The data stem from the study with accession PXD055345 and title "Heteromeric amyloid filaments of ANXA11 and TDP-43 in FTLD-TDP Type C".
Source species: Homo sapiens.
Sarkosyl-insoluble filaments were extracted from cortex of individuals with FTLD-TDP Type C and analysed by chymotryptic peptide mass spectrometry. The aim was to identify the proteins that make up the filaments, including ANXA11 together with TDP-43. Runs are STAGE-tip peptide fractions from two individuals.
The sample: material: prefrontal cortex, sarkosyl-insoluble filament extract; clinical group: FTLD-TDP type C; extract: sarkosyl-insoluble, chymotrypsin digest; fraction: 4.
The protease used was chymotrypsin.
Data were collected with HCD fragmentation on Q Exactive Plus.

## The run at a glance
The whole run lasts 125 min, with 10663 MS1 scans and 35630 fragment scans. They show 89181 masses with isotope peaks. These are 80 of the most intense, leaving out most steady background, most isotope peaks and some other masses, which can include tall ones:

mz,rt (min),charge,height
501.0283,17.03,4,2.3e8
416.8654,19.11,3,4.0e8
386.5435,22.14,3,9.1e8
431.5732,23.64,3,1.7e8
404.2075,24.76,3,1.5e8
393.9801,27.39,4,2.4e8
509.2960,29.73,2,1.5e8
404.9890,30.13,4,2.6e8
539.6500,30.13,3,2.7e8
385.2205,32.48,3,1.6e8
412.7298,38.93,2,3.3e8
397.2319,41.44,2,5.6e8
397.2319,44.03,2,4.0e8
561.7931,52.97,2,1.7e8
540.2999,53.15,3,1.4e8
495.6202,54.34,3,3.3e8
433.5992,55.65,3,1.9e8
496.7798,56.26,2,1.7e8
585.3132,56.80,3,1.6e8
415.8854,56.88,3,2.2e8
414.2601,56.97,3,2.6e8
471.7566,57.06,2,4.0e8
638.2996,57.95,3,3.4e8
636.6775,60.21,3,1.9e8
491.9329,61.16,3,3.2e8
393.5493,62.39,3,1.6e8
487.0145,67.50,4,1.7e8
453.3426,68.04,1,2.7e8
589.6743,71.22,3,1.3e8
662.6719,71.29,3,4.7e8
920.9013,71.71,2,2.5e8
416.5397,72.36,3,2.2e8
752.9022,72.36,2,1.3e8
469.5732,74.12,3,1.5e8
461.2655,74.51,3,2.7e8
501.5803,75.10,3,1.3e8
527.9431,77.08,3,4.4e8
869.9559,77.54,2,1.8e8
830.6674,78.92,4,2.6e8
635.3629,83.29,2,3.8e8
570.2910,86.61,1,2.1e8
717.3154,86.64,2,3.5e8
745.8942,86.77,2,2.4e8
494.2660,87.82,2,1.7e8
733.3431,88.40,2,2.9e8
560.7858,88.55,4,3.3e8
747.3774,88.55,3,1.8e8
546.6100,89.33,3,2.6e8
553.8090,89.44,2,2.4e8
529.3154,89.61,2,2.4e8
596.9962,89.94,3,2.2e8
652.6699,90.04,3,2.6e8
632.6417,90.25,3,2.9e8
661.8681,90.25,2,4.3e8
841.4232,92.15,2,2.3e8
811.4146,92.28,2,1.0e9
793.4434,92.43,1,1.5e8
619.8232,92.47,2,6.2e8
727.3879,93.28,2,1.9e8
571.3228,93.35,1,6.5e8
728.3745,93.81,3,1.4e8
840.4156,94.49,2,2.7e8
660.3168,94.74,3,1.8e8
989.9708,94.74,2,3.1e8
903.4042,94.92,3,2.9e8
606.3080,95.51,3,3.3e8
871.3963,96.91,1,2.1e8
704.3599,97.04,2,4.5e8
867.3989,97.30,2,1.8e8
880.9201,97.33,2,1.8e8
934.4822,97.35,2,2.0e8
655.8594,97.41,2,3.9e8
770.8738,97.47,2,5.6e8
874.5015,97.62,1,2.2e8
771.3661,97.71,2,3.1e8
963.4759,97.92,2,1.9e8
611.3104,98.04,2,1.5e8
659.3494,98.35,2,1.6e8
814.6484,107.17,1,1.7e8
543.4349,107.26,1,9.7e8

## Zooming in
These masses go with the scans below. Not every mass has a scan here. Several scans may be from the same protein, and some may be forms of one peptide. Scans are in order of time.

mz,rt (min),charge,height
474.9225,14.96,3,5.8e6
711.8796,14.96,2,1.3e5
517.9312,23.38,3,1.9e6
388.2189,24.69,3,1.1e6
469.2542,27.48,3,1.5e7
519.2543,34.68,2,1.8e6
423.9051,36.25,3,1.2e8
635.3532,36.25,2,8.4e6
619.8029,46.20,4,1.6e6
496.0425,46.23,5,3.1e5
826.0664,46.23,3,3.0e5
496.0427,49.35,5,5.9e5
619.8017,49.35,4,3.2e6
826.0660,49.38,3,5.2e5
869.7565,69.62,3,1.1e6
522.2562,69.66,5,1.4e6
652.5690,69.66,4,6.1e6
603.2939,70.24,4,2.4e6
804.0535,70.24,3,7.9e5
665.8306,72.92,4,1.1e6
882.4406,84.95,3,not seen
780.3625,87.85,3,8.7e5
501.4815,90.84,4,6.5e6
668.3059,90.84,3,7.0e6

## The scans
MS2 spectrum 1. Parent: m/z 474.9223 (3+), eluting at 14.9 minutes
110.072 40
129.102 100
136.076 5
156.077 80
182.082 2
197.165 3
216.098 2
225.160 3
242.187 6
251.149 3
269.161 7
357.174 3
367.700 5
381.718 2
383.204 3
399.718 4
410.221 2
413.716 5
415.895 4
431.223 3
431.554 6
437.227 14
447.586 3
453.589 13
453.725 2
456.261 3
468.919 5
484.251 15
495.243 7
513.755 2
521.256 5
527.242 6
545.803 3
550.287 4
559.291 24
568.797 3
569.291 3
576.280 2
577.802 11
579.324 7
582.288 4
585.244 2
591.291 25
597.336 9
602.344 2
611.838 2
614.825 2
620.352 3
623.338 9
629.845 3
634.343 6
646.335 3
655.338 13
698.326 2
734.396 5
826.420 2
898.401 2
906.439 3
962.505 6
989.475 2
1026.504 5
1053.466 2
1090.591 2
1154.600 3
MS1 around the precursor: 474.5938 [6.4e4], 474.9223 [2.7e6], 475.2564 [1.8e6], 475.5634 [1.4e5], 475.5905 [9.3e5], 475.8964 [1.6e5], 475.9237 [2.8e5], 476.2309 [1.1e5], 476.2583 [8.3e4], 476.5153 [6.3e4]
Ions assigned: 156.077 (y1+), 269.161 (y2+), 383.204 (y3+), 484.251 (y4+), 597.336 (y5+), 734.396 (y6+), 367.700 (y6++), 906.439 (y8+), 453.725 (y8++), 527.242 (y9++), 591.291 (y10++), 655.338 (y11++), 437.227 (y11+++), 242.187 (b2+), 826.420 (b7+), 413.716 (b7++), 1154.600 (b10+), 577.802 (b10++), 634.343 (b11++), 251.149 (y2-H2O+), 579.324 (y5-H2O+), 989.475 (y9-CH4SO+), 495.243 (y9-CH4SO++), 559.291 (y10-CH4SO++), 582.288 (y10-H2O++), 623.338 (y11-CH4SO++), 646.335 (y11-H2O++), 225.160 (b2-NH3+), 568.797 (b10-H2O++), 569.291 (b10-NH3++), 453.589 (precursor-CH4SO+++), 468.919 (precursor-H2O+++), 216.098 (internal TN), 110.072 (Imm-H)
Suggested sequence: IKKM[Oxidation]GDHLTNLH [99%]
Protein: Ferritin light chain (FTL, P02792)

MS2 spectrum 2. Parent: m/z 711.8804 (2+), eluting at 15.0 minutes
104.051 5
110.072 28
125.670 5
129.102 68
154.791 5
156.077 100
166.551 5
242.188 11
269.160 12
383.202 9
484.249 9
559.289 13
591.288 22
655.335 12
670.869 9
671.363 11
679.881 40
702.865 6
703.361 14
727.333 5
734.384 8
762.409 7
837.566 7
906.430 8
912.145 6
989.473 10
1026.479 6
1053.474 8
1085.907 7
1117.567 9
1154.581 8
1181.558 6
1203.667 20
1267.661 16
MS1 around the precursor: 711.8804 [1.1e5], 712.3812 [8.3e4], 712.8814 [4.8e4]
Same neutral mass as scan 1, at another charge and at about the same time. The peaks in common include that scan's y1+, y2+, y3+, y4+, y6+, y8+, y10++ and y11++.
Ions assigned: 156.077 (y1+), 269.160 (y2+), 383.202 (y3+), 484.249 (y4+), 734.384 (y6+), 906.430 (y8+), 1053.474 (y9+), 1181.558 (y10+), 591.288 (y10++), 655.335 (y11++), 242.188 (b2+), 1154.581 (b10+), 1267.661 (b11+), 989.473 (y9-CH4SO+), 1117.567 (y10-CH4SO+), 559.289 (y10-CH4SO++), 671.363 (b6-H2O+), 679.881 (precursor-CH4SO++), 702.865 (precursor-H2O++), 703.361 (precursor-NH3++), 104.051 (Imm-M), 110.072 (Imm-H)
Suggested sequence: IKKM[Oxidation]GDHLTNLH [99%]
Protein: Ferritin light chain (FTL, P02792)

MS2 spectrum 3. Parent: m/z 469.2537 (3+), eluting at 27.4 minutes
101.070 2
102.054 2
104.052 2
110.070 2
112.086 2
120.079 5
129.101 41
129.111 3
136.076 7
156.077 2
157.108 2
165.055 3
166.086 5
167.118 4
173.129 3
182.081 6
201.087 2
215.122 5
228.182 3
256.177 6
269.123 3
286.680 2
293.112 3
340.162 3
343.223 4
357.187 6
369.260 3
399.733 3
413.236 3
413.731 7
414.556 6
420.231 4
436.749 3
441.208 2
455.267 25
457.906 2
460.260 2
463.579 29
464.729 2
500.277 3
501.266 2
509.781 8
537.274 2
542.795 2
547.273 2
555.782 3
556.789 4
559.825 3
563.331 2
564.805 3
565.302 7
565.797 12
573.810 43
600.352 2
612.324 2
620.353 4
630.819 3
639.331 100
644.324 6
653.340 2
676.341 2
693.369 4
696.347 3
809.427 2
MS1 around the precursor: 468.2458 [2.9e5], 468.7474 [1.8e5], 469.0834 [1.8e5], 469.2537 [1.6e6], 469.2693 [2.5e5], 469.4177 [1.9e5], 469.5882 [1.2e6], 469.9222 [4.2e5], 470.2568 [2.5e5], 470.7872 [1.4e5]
Ions assigned: 166.086 (y1+), 563.331 (y5+), 620.353 (y6+), 509.781 (y9++), 573.810 (y10++), 639.331 (y11++), 501.266 (y9-NH3++), 565.302 (y10-NH3++), 630.819 (y11-NH3++), 555.782 (b10-NH3++), 612.324 (b11-NH3++), 463.579 (precursor-NH3+++), 101.070 (Imm-Q), 104.052 (Imm-M), 112.086 (Imm-R-NH3), 120.079 (Imm-F)
Suggested sequence: KMQNQRGGRALF [99%]
Protein: Ferritin light chain (FTL, P02792)

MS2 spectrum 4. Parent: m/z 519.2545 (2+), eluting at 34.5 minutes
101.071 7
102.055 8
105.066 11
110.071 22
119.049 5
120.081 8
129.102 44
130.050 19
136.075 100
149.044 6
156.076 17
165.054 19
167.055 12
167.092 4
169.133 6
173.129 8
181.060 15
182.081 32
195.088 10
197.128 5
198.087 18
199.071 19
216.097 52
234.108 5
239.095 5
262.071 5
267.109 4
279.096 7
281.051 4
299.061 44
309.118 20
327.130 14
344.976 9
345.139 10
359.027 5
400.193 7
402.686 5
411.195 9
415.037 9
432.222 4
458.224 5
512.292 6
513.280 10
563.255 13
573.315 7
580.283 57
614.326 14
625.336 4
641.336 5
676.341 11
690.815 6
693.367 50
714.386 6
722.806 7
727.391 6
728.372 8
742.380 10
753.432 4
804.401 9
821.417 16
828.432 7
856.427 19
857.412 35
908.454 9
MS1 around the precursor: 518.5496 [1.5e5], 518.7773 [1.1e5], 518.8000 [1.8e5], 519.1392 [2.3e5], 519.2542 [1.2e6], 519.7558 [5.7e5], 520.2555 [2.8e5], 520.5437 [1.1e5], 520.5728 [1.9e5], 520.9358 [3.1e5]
Ions assigned: 182.081 (y1+), 580.283 (y4+), 693.367 (y5+), 908.454 (y7+), 130.050 (b1+), 345.139 (b3+), 458.224 (b4+), 614.326 (b5+), 742.380 (b6+), 856.427 (b7+), 279.096 (y2-NH3+), 563.255 (y4-NH3+), 676.341 (y5-NH3+), 804.401 (y6-NH3+), 199.071 (b2-H2O+), 327.130 (b3-H2O+), 102.055 (a1+), 714.386 (a6+), 828.432 (a7+), 198.087 (internal SQ-H2O), 216.097 (internal SQ), 512.292 (internal IRQN), 101.071 (Imm-Q), 136.075 (Imm-Y)
Suggested sequence: [Acetyl]-SSQIRQNY [99%]
Protein: Ferritin light chain (FTL, P02792)

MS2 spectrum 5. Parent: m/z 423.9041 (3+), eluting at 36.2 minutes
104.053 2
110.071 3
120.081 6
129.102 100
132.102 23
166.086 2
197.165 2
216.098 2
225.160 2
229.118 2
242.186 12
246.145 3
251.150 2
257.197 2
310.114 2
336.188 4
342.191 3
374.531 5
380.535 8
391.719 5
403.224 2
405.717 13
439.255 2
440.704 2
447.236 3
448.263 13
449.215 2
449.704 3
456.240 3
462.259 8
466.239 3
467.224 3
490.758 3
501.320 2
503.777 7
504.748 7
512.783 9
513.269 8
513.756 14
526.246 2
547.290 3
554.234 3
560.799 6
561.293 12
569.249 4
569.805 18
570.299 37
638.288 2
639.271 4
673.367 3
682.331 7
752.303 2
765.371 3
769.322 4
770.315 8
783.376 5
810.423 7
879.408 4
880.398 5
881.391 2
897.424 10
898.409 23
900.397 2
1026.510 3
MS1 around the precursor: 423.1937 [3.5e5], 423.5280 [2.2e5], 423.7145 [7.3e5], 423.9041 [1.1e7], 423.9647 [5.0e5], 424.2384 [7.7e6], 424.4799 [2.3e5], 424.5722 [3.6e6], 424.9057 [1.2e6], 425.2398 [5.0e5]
Ions assigned: 132.102 (y1+), 246.145 (y2+), 242.186 (b2+), 501.320 (b4+), 673.367 (b6+), 810.423 (b7+), 405.717 (b7++), 462.259 (b8++), 512.783 (b9++), 569.805 (b10++), 229.118 (y2-NH3+), 570.299 (y10-NH3++), 225.160 (b2-NH3+), 503.777 (b9-H2O++), 560.799 (b10-H2O++), 561.293 (b10-NH3++), 310.114 (internal GDH), 466.239 (internal HLTN), 467.224 (internal DHLT), 104.053 (Imm-M), 110.071 (Imm-H)
Suggested sequence: IKKMGDHLTNL [98%]
Protein: Ferritin light chain (FTL, P02792)

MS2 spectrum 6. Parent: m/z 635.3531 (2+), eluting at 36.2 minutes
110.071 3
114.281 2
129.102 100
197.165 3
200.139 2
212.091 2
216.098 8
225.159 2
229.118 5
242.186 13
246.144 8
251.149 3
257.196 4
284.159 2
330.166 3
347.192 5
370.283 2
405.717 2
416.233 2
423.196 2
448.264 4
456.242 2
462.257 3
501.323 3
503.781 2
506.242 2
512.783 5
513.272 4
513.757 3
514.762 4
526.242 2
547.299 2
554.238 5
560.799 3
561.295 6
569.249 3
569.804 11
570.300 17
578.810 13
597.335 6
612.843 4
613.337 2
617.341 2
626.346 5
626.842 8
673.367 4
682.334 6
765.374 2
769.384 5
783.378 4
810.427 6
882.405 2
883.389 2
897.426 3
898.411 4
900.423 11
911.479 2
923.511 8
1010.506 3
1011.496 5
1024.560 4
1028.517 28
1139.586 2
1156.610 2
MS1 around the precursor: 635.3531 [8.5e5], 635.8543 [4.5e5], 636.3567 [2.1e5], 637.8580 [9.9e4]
Same neutral mass as scan 5, in a different charge state and at about the same time. The peaks in common include scan 5's b4+, b6+, b7+, b7++, b8++, b9++, b10++ and y2+.
Ions assigned: 246.144 (y2+), 347.192 (y3+), 597.335 (y5+), 769.384 (y7+), 900.423 (y8+), 1028.517 (y9+), 514.762 (y9++), 1156.610 (y10+), 578.810 (y10++), 242.186 (b2+), 370.283 (b3+), 501.323 (b4+), 673.367 (b6+), 810.427 (b7+), 405.717 (b7++), 923.511 (b8+), 462.257 (b8++), 1024.560 (b9+), 512.783 (b9++), 569.804 (b10++), 229.118 (y2-NH3+), 330.166 (y3-NH3+), 882.405 (y8-H2O+), 883.389 (y8-NH3+), 1010.506 (y9-H2O+), 1011.496 (y9-NH3+), 1139.586 (y10-NH3+), 570.300 (y10-NH3++), 225.159 (b2-NH3+), 503.781 (b9-H2O++), 560.799 (b10-H2O++), 561.295 (b10-NH3++), 626.346 (precursor-H2O++), 626.842 (precursor-NH3++), 216.098 (internal TN), 251.149 (internal HL), 257.196 (internal KK), 423.196 (internal GDHL), 110.071 (Imm-H)
Suggested sequence: IKKMGDHLTNL [99%]
Protein: Ferritin light chain (FTL, P02792)

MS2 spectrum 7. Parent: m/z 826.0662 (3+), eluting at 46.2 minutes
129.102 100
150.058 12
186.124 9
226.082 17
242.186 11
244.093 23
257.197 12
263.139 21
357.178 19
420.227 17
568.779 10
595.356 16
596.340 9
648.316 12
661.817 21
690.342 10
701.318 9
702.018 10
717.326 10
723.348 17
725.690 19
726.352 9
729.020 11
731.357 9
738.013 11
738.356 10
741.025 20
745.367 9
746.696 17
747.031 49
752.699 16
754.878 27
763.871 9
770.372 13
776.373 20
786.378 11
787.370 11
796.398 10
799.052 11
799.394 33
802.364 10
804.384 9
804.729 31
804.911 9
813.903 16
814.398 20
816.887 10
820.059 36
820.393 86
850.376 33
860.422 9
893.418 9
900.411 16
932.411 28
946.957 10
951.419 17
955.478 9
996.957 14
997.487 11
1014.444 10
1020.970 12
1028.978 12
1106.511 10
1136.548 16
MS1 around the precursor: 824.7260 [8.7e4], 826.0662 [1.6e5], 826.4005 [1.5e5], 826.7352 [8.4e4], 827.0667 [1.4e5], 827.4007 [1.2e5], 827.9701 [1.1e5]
Ions assigned: 150.058 (y1+), 420.227 (y4+), 850.376 (y8+), 951.419 (y9+), 1136.548 (y11+), 568.779 (y11++), 661.817 (y12++), 932.411 (y17++), 244.093 (b2+), 357.178 (b3+), 813.903 (b14++), 955.478 (b17++), 1028.978 (b18++), 786.378 (y8-CH4SO+), 717.326 (y13-H2O++), 900.411 (y17-CH4SO++), 226.082 (b2-H2O+), 595.356 (b5-H2O+), 596.340 (b5-NH3+), 690.342 (b12-H2O++), 754.878 (b13-NH3++), 804.911 (b14-H2O++), 946.957 (b17-NH3++), 804.729 (precursor-CH4SO+++), 820.059 (precursor-H2O+++), 820.393 (precursor-NH3+++), 186.124 (internal GK), 242.186 (internal IK), 257.197 (internal KK), 814.398 (b14++ isotope)
Suggested sequence: QDIKKPAEDEWGKTPDAM[Oxidation]KAAM [90%]
Protein: Ferritin light chain (FTL, P02792)

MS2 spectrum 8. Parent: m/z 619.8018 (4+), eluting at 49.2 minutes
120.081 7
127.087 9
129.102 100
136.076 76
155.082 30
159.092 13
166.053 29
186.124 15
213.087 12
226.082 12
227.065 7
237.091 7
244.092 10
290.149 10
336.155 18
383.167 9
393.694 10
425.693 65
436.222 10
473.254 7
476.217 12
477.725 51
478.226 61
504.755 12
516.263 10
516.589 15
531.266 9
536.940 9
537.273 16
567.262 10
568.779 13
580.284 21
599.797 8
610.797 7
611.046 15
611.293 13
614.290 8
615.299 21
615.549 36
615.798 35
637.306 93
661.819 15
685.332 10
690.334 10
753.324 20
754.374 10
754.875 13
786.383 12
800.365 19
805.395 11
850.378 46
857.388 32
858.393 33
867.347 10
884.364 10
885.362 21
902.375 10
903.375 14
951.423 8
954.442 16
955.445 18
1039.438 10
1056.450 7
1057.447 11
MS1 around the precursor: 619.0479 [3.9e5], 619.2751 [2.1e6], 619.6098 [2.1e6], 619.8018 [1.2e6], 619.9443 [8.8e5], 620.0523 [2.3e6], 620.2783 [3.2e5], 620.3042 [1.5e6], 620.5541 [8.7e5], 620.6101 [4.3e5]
Same neutral mass as scan 7, in a different charge state, but 3 min later. A modification may sit on another residue here, which would move the fragments between the two sites. The peaks in common include that scan's b2+, y8+, y9+, y11++ and y12++.
Ions assigned: 166.053 (y1+), 237.091 (y2+), 436.222 (y4+), 567.262 (y5+), 753.324 (y7+), 850.378 (y8+), 425.693 (y8++), 951.423 (y9+), 476.217 (y9++), 568.779 (y11++), 661.819 (y12++), 244.092 (b2+), 637.306 (b17+++), 786.383 (y8-CH4SO+), 393.694 (y8-CH4SO++), 531.266 (y10-H2O++), 226.082 (b2-H2O+), 227.065 (b2-NH3+), 504.755 (b9-NH3++), 690.334 (b12-H2O++), 754.374 (b13-H2O++), 754.875 (b13-NH3++), 805.395 (b14-NH3++), 615.299 (precursor-H2O++++), 615.549 (precursor-NH3++++), 159.092 (Imm-W), 615.798 (precursor-NH3++++ isotope)
Suggested sequence: QDIKKPAEDEWGKTPDAMKAAM[Oxidation] [90%]
Protein: Ferritin light chain (FTL, P02792)

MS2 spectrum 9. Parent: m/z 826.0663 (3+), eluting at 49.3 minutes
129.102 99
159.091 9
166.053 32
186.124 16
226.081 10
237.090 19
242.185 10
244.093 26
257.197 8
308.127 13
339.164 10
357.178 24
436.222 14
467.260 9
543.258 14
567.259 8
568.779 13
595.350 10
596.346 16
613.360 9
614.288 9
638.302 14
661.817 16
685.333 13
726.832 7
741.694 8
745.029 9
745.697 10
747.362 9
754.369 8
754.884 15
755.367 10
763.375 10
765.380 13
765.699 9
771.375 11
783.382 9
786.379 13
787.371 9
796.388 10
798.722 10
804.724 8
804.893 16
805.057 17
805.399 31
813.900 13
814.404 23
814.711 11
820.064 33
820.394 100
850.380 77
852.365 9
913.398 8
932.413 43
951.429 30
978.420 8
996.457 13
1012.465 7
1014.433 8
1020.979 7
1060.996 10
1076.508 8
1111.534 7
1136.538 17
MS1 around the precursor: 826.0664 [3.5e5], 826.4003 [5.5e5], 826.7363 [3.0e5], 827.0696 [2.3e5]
Same precursor as scan 7, but 3 min later. A modification may sit on another residue here, which would move the fragments between the two sites. Shared peaks include that scan's b3+, b14++, y8+, y9+, y11+, y11++, y12++ and y17++.
Ions assigned: 166.053 (y1+), 237.090 (y2+), 308.127 (y3+), 436.222 (y4+), 567.259 (y5+), 638.302 (y6+), 850.380 (y8+), 951.429 (y9+), 1136.538 (y11+), 568.779 (y11++), 661.817 (y12++), 932.413 (y17++), 996.457 (y18++), 783.382 (y21+++), 244.093 (b2+), 357.178 (b3+), 613.360 (b5+), 763.375 (b13++), 813.900 (b14++), 1020.979 (b18++), 786.379 (y8-CH4SO+), 226.081 (b2-H2O+), 339.164 (b3-H2O+), 467.260 (b4-H2O+), 595.350 (b5-H2O+), 596.346 (b5-NH3+), 754.369 (b13-H2O++), 754.884 (b13-NH3++), 804.893 (b14-H2O++), 805.399 (b14-NH3++), 1012.465 (b18-NH3++), 1076.508 (b19-NH3++), 1111.534 (b20-H2O++), 820.064 (precursor-H2O+++), 820.394 (precursor-NH3+++), 186.124 (internal GK), 242.185 (internal IK), 257.197 (internal KK), 543.258 (internal PDAMK), 159.091 (Imm-W), 814.404 (b14++ isotope)
Suggested sequence: QDIKKPAEDEWGKTPDAMKAAM[Oxidation] [99%]
Protein: Ferritin light chain (FTL, P02792)

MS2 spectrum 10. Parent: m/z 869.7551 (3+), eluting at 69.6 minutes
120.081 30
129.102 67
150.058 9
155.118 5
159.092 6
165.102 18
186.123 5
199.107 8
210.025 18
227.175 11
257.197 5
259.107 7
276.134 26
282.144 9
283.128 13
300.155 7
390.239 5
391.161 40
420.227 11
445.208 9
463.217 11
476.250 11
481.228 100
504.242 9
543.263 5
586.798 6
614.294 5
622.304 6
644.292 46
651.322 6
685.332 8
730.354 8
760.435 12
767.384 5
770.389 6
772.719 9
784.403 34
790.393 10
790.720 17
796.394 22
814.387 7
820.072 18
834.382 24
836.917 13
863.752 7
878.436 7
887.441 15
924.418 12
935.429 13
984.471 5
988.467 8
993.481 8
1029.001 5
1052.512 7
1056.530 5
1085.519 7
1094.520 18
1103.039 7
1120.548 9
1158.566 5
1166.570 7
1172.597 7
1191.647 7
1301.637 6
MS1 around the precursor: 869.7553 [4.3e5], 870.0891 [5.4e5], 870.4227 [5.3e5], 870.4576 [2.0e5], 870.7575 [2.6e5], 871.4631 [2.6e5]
Relative to scan 7, this peptide measures about 131.07 Da heavier. The peaks in common include scan 7's y1+ and y4+. Shifted by that mass, divided by the ion's charge: that scan's b18++ to 1094.520 (b19++ here).
Ions assigned: 150.058 (y1+), 420.227 (y4+), 622.304 (y6+), 834.382 (y8+), 935.429 (y9+), 1120.548 (y11+), 924.418 (y17++), 988.467 (y18++), 1052.512 (y19++), 1166.570 (y21++), 276.134 (b2+), 391.161 (b3+), 504.242 (b4+), 760.435 (b6+), 1172.597 (b10+), 586.798 (b10++), 1301.637 (b11+), 651.322 (b11++), 836.917 (b14++), 887.441 (b15++), 993.481 (b17++), 1029.001 (b18++), 1094.520 (b19++), 1158.566 (b20++), 259.107 (b2-NH3+), 878.436 (b15-H2O++), 984.471 (b17-H2O++), 1085.519 (b19-H2O++), 476.250 (a4+), 863.752 (precursor-H2O+++), 186.123 (internal GK), 199.107 (internal TP), 257.197 (internal KK), 614.294 (internal PDAMKA), 120.081 (Imm-F), 159.092 (Imm-W)
Suggested sequence: FQDIKKPAEDEWGKTPDAMKAAM [99%]
Protein: Ferritin light chain (FTL, P02792)

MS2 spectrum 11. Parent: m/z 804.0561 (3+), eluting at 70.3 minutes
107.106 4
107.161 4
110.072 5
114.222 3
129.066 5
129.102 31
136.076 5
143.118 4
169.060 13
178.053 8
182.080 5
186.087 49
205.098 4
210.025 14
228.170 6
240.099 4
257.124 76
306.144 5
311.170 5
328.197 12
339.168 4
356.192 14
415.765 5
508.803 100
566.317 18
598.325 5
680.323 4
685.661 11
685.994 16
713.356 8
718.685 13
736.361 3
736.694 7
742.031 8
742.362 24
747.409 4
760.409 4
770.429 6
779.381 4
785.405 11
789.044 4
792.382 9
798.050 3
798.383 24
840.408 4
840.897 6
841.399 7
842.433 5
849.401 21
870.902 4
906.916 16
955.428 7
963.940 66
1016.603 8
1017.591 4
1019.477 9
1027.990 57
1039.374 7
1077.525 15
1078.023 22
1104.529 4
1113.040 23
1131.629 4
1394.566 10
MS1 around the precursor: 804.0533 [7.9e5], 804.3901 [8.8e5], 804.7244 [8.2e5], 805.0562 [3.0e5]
Ions assigned: 205.098 (y1+), 306.144 (y2+), 747.409 (y6+), 1016.603 (y8+), 508.803 (y8++), 1131.629 (y9+), 566.317 (y9++), 849.401 (y13++), 906.916 (y14++), 963.940 (y15++), 1027.990 (y16++), 1077.525 (y17++), 718.685 (y17+++), 1113.040 (y18++), 742.362 (y18+++), 186.087 (b2+), 257.124 (b3+), 356.192 (b4+), 598.325 (b6+), 713.356 (b7+), 1394.566 (b12+), 840.408 (y13-H2O++), 840.897 (y13-NH3++), 955.428 (y15-NH3++), 1019.477 (y16-NH3++), 1104.529 (y18-NH3++), 169.060 (b2-NH3+), 240.099 (b3-NH3+), 339.168 (b4-NH3+), 328.197 (a4+), 798.050 (precursor-H2O+++), 798.383 (precursor-NH3+++), 228.170 (internal VK), 136.076 (Imm-Y), 841.399 (y13-NH3++ isotope), 1078.023 (y17++ isotope)
Suggested sequence: GQAVKNDQC[Carbamidomethyl]YDDIRVSRVTW [99%]
Protein: Coronin-1C (CORO1C, Q9ULV4)

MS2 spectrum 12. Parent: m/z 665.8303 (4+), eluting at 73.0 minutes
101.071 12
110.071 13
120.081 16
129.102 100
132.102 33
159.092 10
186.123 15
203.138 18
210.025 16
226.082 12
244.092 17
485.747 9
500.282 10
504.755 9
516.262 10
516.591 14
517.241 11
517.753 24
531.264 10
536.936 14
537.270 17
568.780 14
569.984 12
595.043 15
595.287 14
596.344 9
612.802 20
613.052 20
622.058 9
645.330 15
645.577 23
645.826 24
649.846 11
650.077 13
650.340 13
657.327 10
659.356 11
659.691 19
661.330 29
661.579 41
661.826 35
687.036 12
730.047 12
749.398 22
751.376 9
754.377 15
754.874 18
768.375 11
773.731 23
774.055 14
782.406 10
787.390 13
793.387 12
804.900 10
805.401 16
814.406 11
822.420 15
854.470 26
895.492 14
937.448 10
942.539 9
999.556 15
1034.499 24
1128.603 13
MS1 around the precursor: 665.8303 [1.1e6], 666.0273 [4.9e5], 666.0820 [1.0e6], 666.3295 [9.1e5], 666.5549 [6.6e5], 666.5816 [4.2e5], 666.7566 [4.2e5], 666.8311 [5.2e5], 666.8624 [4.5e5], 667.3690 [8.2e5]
Relative to scan 8, the neutral mass is about 184.11 Da heavier. Shared peaks include scan 8's b2+. Moved by the same mass, divided by the ion's charge: that scan's y5+ to 751.376 (y7+ here), y7+ to 937.448 (y9+ here), y8+ to 1034.499 (y10+ here), y8++ to 517.753 (y10++ here).
Ions assigned: 132.102 (y1+), 203.138 (y2+), 751.376 (y7+), 822.420 (y8+), 937.448 (y9+), 1034.499 (y10+), 517.753 (y10++), 244.092 (b2+), 805.401 (y8-NH3+), 226.082 (b2-H2O+), 596.344 (b5-NH3+), 504.755 (b9-NH3++), 568.780 (b10-H2O++), 661.826 (b11-H2O++), 754.377 (b13-H2O++), 754.874 (b13-NH3++), 804.900 (b14-H2O++), 101.071 (a1+), 661.330 (precursor-H2O++++), 661.579 (precursor-NH3++++), 159.092 (Imm-W)
Suggested sequence: QDIKKPAEDEWGKTPDAMKAAM[Oxidation]AL [50%]; else QDIKKPAEDEWGKTPDAM[Oxidation]KAAMAL [40%]
Protein: Ferritin light chain (FTL, P02792)

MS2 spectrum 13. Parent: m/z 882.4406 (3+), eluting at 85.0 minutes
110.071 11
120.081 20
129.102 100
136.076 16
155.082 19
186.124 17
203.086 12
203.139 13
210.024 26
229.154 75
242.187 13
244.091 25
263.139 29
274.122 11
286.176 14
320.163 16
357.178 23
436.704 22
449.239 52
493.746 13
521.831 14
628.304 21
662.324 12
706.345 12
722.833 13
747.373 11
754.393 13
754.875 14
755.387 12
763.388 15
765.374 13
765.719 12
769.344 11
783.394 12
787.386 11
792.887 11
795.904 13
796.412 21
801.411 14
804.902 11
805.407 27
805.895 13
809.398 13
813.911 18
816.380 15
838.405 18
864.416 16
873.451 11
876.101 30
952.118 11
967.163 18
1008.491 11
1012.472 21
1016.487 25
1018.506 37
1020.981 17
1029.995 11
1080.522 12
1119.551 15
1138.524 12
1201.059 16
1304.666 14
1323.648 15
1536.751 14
Ions assigned: 203.139 (y2+), 1018.506 (y10+), 1119.551 (y11+), 1304.666 (y13+), 1016.487 (y19++), 1080.522 (y20++), 244.091 (b2+), 357.178 (b3+), 763.388 (b13++), 813.911 (b14++), 1020.981 (b18++), 1008.491 (b9-NH3+), 662.324 (b11-NH3++), 754.393 (b13-H2O++), 754.875 (b13-NH3++), 804.902 (b14-H2O++), 805.407 (b14-NH3++), 1012.472 (b18-NH3++), 876.101 (precursor-H2O+++), 274.122 (internal AAM)
Suggested sequence: QDIKKPAEDEWGKTPDAMKAAMAL via the M+1 peak [90%]
Protein: Ferritin light chain (FTL, P02792)

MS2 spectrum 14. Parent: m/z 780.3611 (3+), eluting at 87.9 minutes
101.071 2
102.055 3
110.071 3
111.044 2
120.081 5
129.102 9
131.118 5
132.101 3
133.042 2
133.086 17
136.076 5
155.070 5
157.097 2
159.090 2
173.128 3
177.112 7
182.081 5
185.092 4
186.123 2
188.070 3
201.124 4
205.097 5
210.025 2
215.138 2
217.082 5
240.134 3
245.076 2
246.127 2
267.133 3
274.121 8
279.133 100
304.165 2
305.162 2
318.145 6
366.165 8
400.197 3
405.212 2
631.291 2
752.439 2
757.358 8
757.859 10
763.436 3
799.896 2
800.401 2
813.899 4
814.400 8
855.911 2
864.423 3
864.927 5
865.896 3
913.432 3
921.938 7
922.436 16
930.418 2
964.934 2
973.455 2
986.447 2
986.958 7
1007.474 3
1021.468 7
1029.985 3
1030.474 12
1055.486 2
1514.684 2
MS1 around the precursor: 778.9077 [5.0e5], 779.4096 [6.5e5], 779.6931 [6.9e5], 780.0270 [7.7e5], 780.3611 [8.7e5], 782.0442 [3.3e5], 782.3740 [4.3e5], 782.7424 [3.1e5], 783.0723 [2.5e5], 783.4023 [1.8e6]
Ions assigned: 182.081 (y1+), 279.133 (y2+), 366.165 (y3+), 274.121 (b2+), 631.291 (b6+), 757.358 (b13++), 813.899 (b14++), 864.423 (b15++), 921.938 (b16++), 757.859 (y12-H2O++), 855.911 (b15-NH3++), 913.432 (b16-NH3++), 1021.468 (b18-NH3++), 246.127 (a2+), 157.097 (internal SP-CO), 173.128 (internal SI-CO), 185.092 (internal SP), 186.123 (internal GK), 201.124 (internal SI), 215.138 (internal IT), 217.082 (internal TD), 245.076 (internal DE), 102.055 (Imm-E), 120.081 (Imm-F), 133.042 (Imm-C(cam)), 136.076 (Imm-Y), 814.400 (b14++ isotope), 864.927 (b15++ isotope), 922.436 (b16++ isotope)
Suggested sequence: LC[Carbamidomethyl]GKGDSSIRYFEITDESPY via the M+2 peak [90%]
Protein: Coronin-1C (CORO1C, Q9ULV4)

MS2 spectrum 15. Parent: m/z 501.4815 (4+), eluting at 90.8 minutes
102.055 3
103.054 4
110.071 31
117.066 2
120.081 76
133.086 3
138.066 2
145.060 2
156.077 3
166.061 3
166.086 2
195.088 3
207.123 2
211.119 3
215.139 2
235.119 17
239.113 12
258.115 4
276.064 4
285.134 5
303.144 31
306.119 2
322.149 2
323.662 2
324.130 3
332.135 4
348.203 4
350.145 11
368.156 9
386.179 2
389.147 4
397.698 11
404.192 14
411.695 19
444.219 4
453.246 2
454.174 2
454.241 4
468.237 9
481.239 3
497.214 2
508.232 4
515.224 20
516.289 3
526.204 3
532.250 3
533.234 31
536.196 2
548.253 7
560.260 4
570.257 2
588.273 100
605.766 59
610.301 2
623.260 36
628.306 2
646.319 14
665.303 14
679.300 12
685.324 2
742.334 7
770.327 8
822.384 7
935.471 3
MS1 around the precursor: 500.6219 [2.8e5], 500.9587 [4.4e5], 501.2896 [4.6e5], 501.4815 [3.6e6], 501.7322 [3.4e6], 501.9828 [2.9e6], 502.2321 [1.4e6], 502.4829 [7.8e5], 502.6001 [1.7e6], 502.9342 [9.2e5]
Ions assigned: 166.086 (y1+), 303.144 (y2+), 404.192 (y3+), 533.234 (y4+), 646.319 (y5+), 323.662 (y5++), 145.060 (b2+), 588.273 (b6+), 685.324 (b7+), 822.384 (b8+), 411.695 (b8++), 935.471 (b9+), 468.237 (b9++), 548.253 (b10++), 605.766 (b11++), 679.300 (b12++), 285.134 (y2-H2O+), 386.179 (y3-H2O+), 515.224 (y4-H2O+), 258.115 (y4-H2O++), 628.306 (y5-H2O+), 570.257 (b6-H2O+), 117.066 (a2+), 207.123 (internal PH-CO), 211.119 (internal TH-CO), 235.119 (internal PH), 239.113 (internal TH), 276.064 (internal C[Carbamidomethyl]D), 348.203 (internal PHL), 350.145 (internal DPH), 368.156 (internal ETH), 389.147 (internal LC[Carbamidomethyl]D), 444.219 (internal ARTD), 481.239 (internal LETH), 508.232 (internal PHLC[Carbamidomethyl]), 526.204 (internal HLC[Carbamidomethyl]D), 623.260 (internal PHLC[Carbamidomethyl]D), 770.327 (internal PHLC[Carbamidomethyl]DF), 102.055 (Imm-E), 110.071 (Imm-H), 120.081 (Imm-F)
Suggested sequence: GSARTDPHLC[Carbamidomethyl]DFLETHF [99%]
Protein: Ferritin light chain (FTL, P02792)

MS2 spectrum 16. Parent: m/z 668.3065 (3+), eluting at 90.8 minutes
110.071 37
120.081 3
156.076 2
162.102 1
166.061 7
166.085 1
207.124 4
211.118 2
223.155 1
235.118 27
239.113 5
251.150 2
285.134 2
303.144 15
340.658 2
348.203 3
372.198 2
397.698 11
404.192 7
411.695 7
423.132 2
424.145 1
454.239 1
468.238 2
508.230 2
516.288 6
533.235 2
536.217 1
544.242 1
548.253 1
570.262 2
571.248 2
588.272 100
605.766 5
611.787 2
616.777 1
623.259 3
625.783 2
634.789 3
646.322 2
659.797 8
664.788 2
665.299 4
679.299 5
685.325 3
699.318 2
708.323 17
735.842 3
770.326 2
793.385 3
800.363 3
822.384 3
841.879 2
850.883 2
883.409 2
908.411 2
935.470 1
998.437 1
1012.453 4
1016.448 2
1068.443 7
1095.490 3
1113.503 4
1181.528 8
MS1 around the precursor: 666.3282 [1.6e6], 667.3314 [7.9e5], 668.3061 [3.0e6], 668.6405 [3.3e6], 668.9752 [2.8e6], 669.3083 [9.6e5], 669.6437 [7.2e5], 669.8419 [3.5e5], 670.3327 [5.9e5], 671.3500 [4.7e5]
The same neutral mass as scan 15, in a different charge state and at about the same time. Recurring here: that scan's b10++, b11++, b12++, y1+, y2+, y3+, y4+ and y5+.
Ions assigned: 166.085 (y1+), 303.144 (y2+), 404.192 (y3+), 533.235 (y4+), 646.322 (y5+), 793.385 (y6+), 908.411 (y7+), 1068.443 (y8+), 1181.528 (y9+), 659.797 (y10++), 708.323 (y11++), 372.198 (b4+), 588.272 (b6+), 685.325 (b7+), 822.384 (b8+), 411.695 (b8++), 935.470 (b9+), 468.238 (b9++), 1095.490 (b10+), 548.253 (b10++), 605.766 (b11++), 679.299 (b12++), 735.842 (b13++), 800.363 (b14++), 850.883 (b15++), 285.134 (y2-H2O+), 699.318 (y11-H2O++), 570.262 (b6-H2O+), 571.248 (b6-NH3+), 841.879 (b15-H2O++), 207.124 (internal PH-CO), 211.118 (internal TH-CO), 223.155 (internal HL-CO), 235.118 (internal PH), 239.113 (internal TH), 251.150 (internal HL), 348.203 (internal PHL), 423.132 (internal C[Carbamidomethyl]DF), 508.230 (internal PHLC[Carbamidomethyl]), 536.217 (internal LC[Carbamidomethyl]DF), 623.259 (internal PHLC[Carbamidomethyl]D), 770.326 (internal PHLC[Carbamidomethyl]DF), 110.071 (Imm-H), 120.081 (Imm-F)
Suggested sequence: GSARTDPHLC[Carbamidomethyl]DFLETHF [99%]
Protein: Ferritin light chain (FTL, P02792)

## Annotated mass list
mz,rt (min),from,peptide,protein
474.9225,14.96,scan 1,IKKM[Oxidation]GDHLTNLH,FTL
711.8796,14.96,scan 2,IKKM[Oxidation]GDHLTNLH,FTL
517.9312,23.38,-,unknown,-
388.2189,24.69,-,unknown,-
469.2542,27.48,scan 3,KMQNQRGGRALF,FTL
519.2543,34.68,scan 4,[Acetyl]-SSQIRQNY,FTL
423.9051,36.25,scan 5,IKKMGDHLTNL,FTL
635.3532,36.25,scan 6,IKKMGDHLTNL,FTL
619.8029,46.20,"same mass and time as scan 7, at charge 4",QDIKKPAEDEWGKTPDAM[Oxidation]KAAM,FTL
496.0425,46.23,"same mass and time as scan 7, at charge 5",QDIKKPAEDEWGKTPDAM[Oxidation]KAAM,FTL
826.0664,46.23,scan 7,QDIKKPAEDEWGKTPDAM[Oxidation]KAAM,FTL
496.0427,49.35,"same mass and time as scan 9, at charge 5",QDIKKPAEDEWGKTPDAMKAAM[Oxidation],FTL
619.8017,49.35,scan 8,QDIKKPAEDEWGKTPDAMKAAM[Oxidation],FTL
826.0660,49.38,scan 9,QDIKKPAEDEWGKTPDAMKAAM[Oxidation],FTL
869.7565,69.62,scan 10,FQDIKKPAEDEWGKTPDAMKAAM,FTL
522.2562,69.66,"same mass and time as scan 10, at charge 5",FQDIKKPAEDEWGKTPDAMKAAM,FTL
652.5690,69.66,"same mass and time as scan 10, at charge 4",FQDIKKPAEDEWGKTPDAMKAAM,FTL
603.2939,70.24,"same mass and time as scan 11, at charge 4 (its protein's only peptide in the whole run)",GQAVKNDQC[Carbamidomethyl]YDDIRVSRVTW,CORO1C (rests on one peptide)
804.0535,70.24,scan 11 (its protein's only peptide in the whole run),GQAVKNDQC[Carbamidomethyl]YDDIRVSRVTW,CORO1C (rests on one peptide)
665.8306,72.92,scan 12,QDIKKPAEDEWGKTPDAMKAAM[Oxidation]AL (site uncertain),FTL
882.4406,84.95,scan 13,QDIKKPAEDEWGKTPDAMKAAMAL via the M+1 peak,FTL
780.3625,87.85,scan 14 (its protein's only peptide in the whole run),LC[Carbamidomethyl]GKGDSSIRYFEITDESPY via the M+2 peak,CORO1C (rests on one peptide)
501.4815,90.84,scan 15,GSARTDPHLC[Carbamidomethyl]DFLETHF,FTL
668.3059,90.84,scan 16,GSARTDPHLC[Carbamidomethyl]DFLETHF,FTL

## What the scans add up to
- Scans 1, 2, 3, 4, 5, 6, 7, 8, 9, 10, 12, 13, 15 and 16: 8 peptides of Ferritin light chain (FTL, P02792). These scans cover residues 2-9, 68-103, 118-134 and 142-153 of its 175 residues.
- Scans 11 and 14: 2 peptides of Coronin-1C (CORO1C, Q9ULV4). These scans cover residues 15-34 and 282-301 of its 474 residues.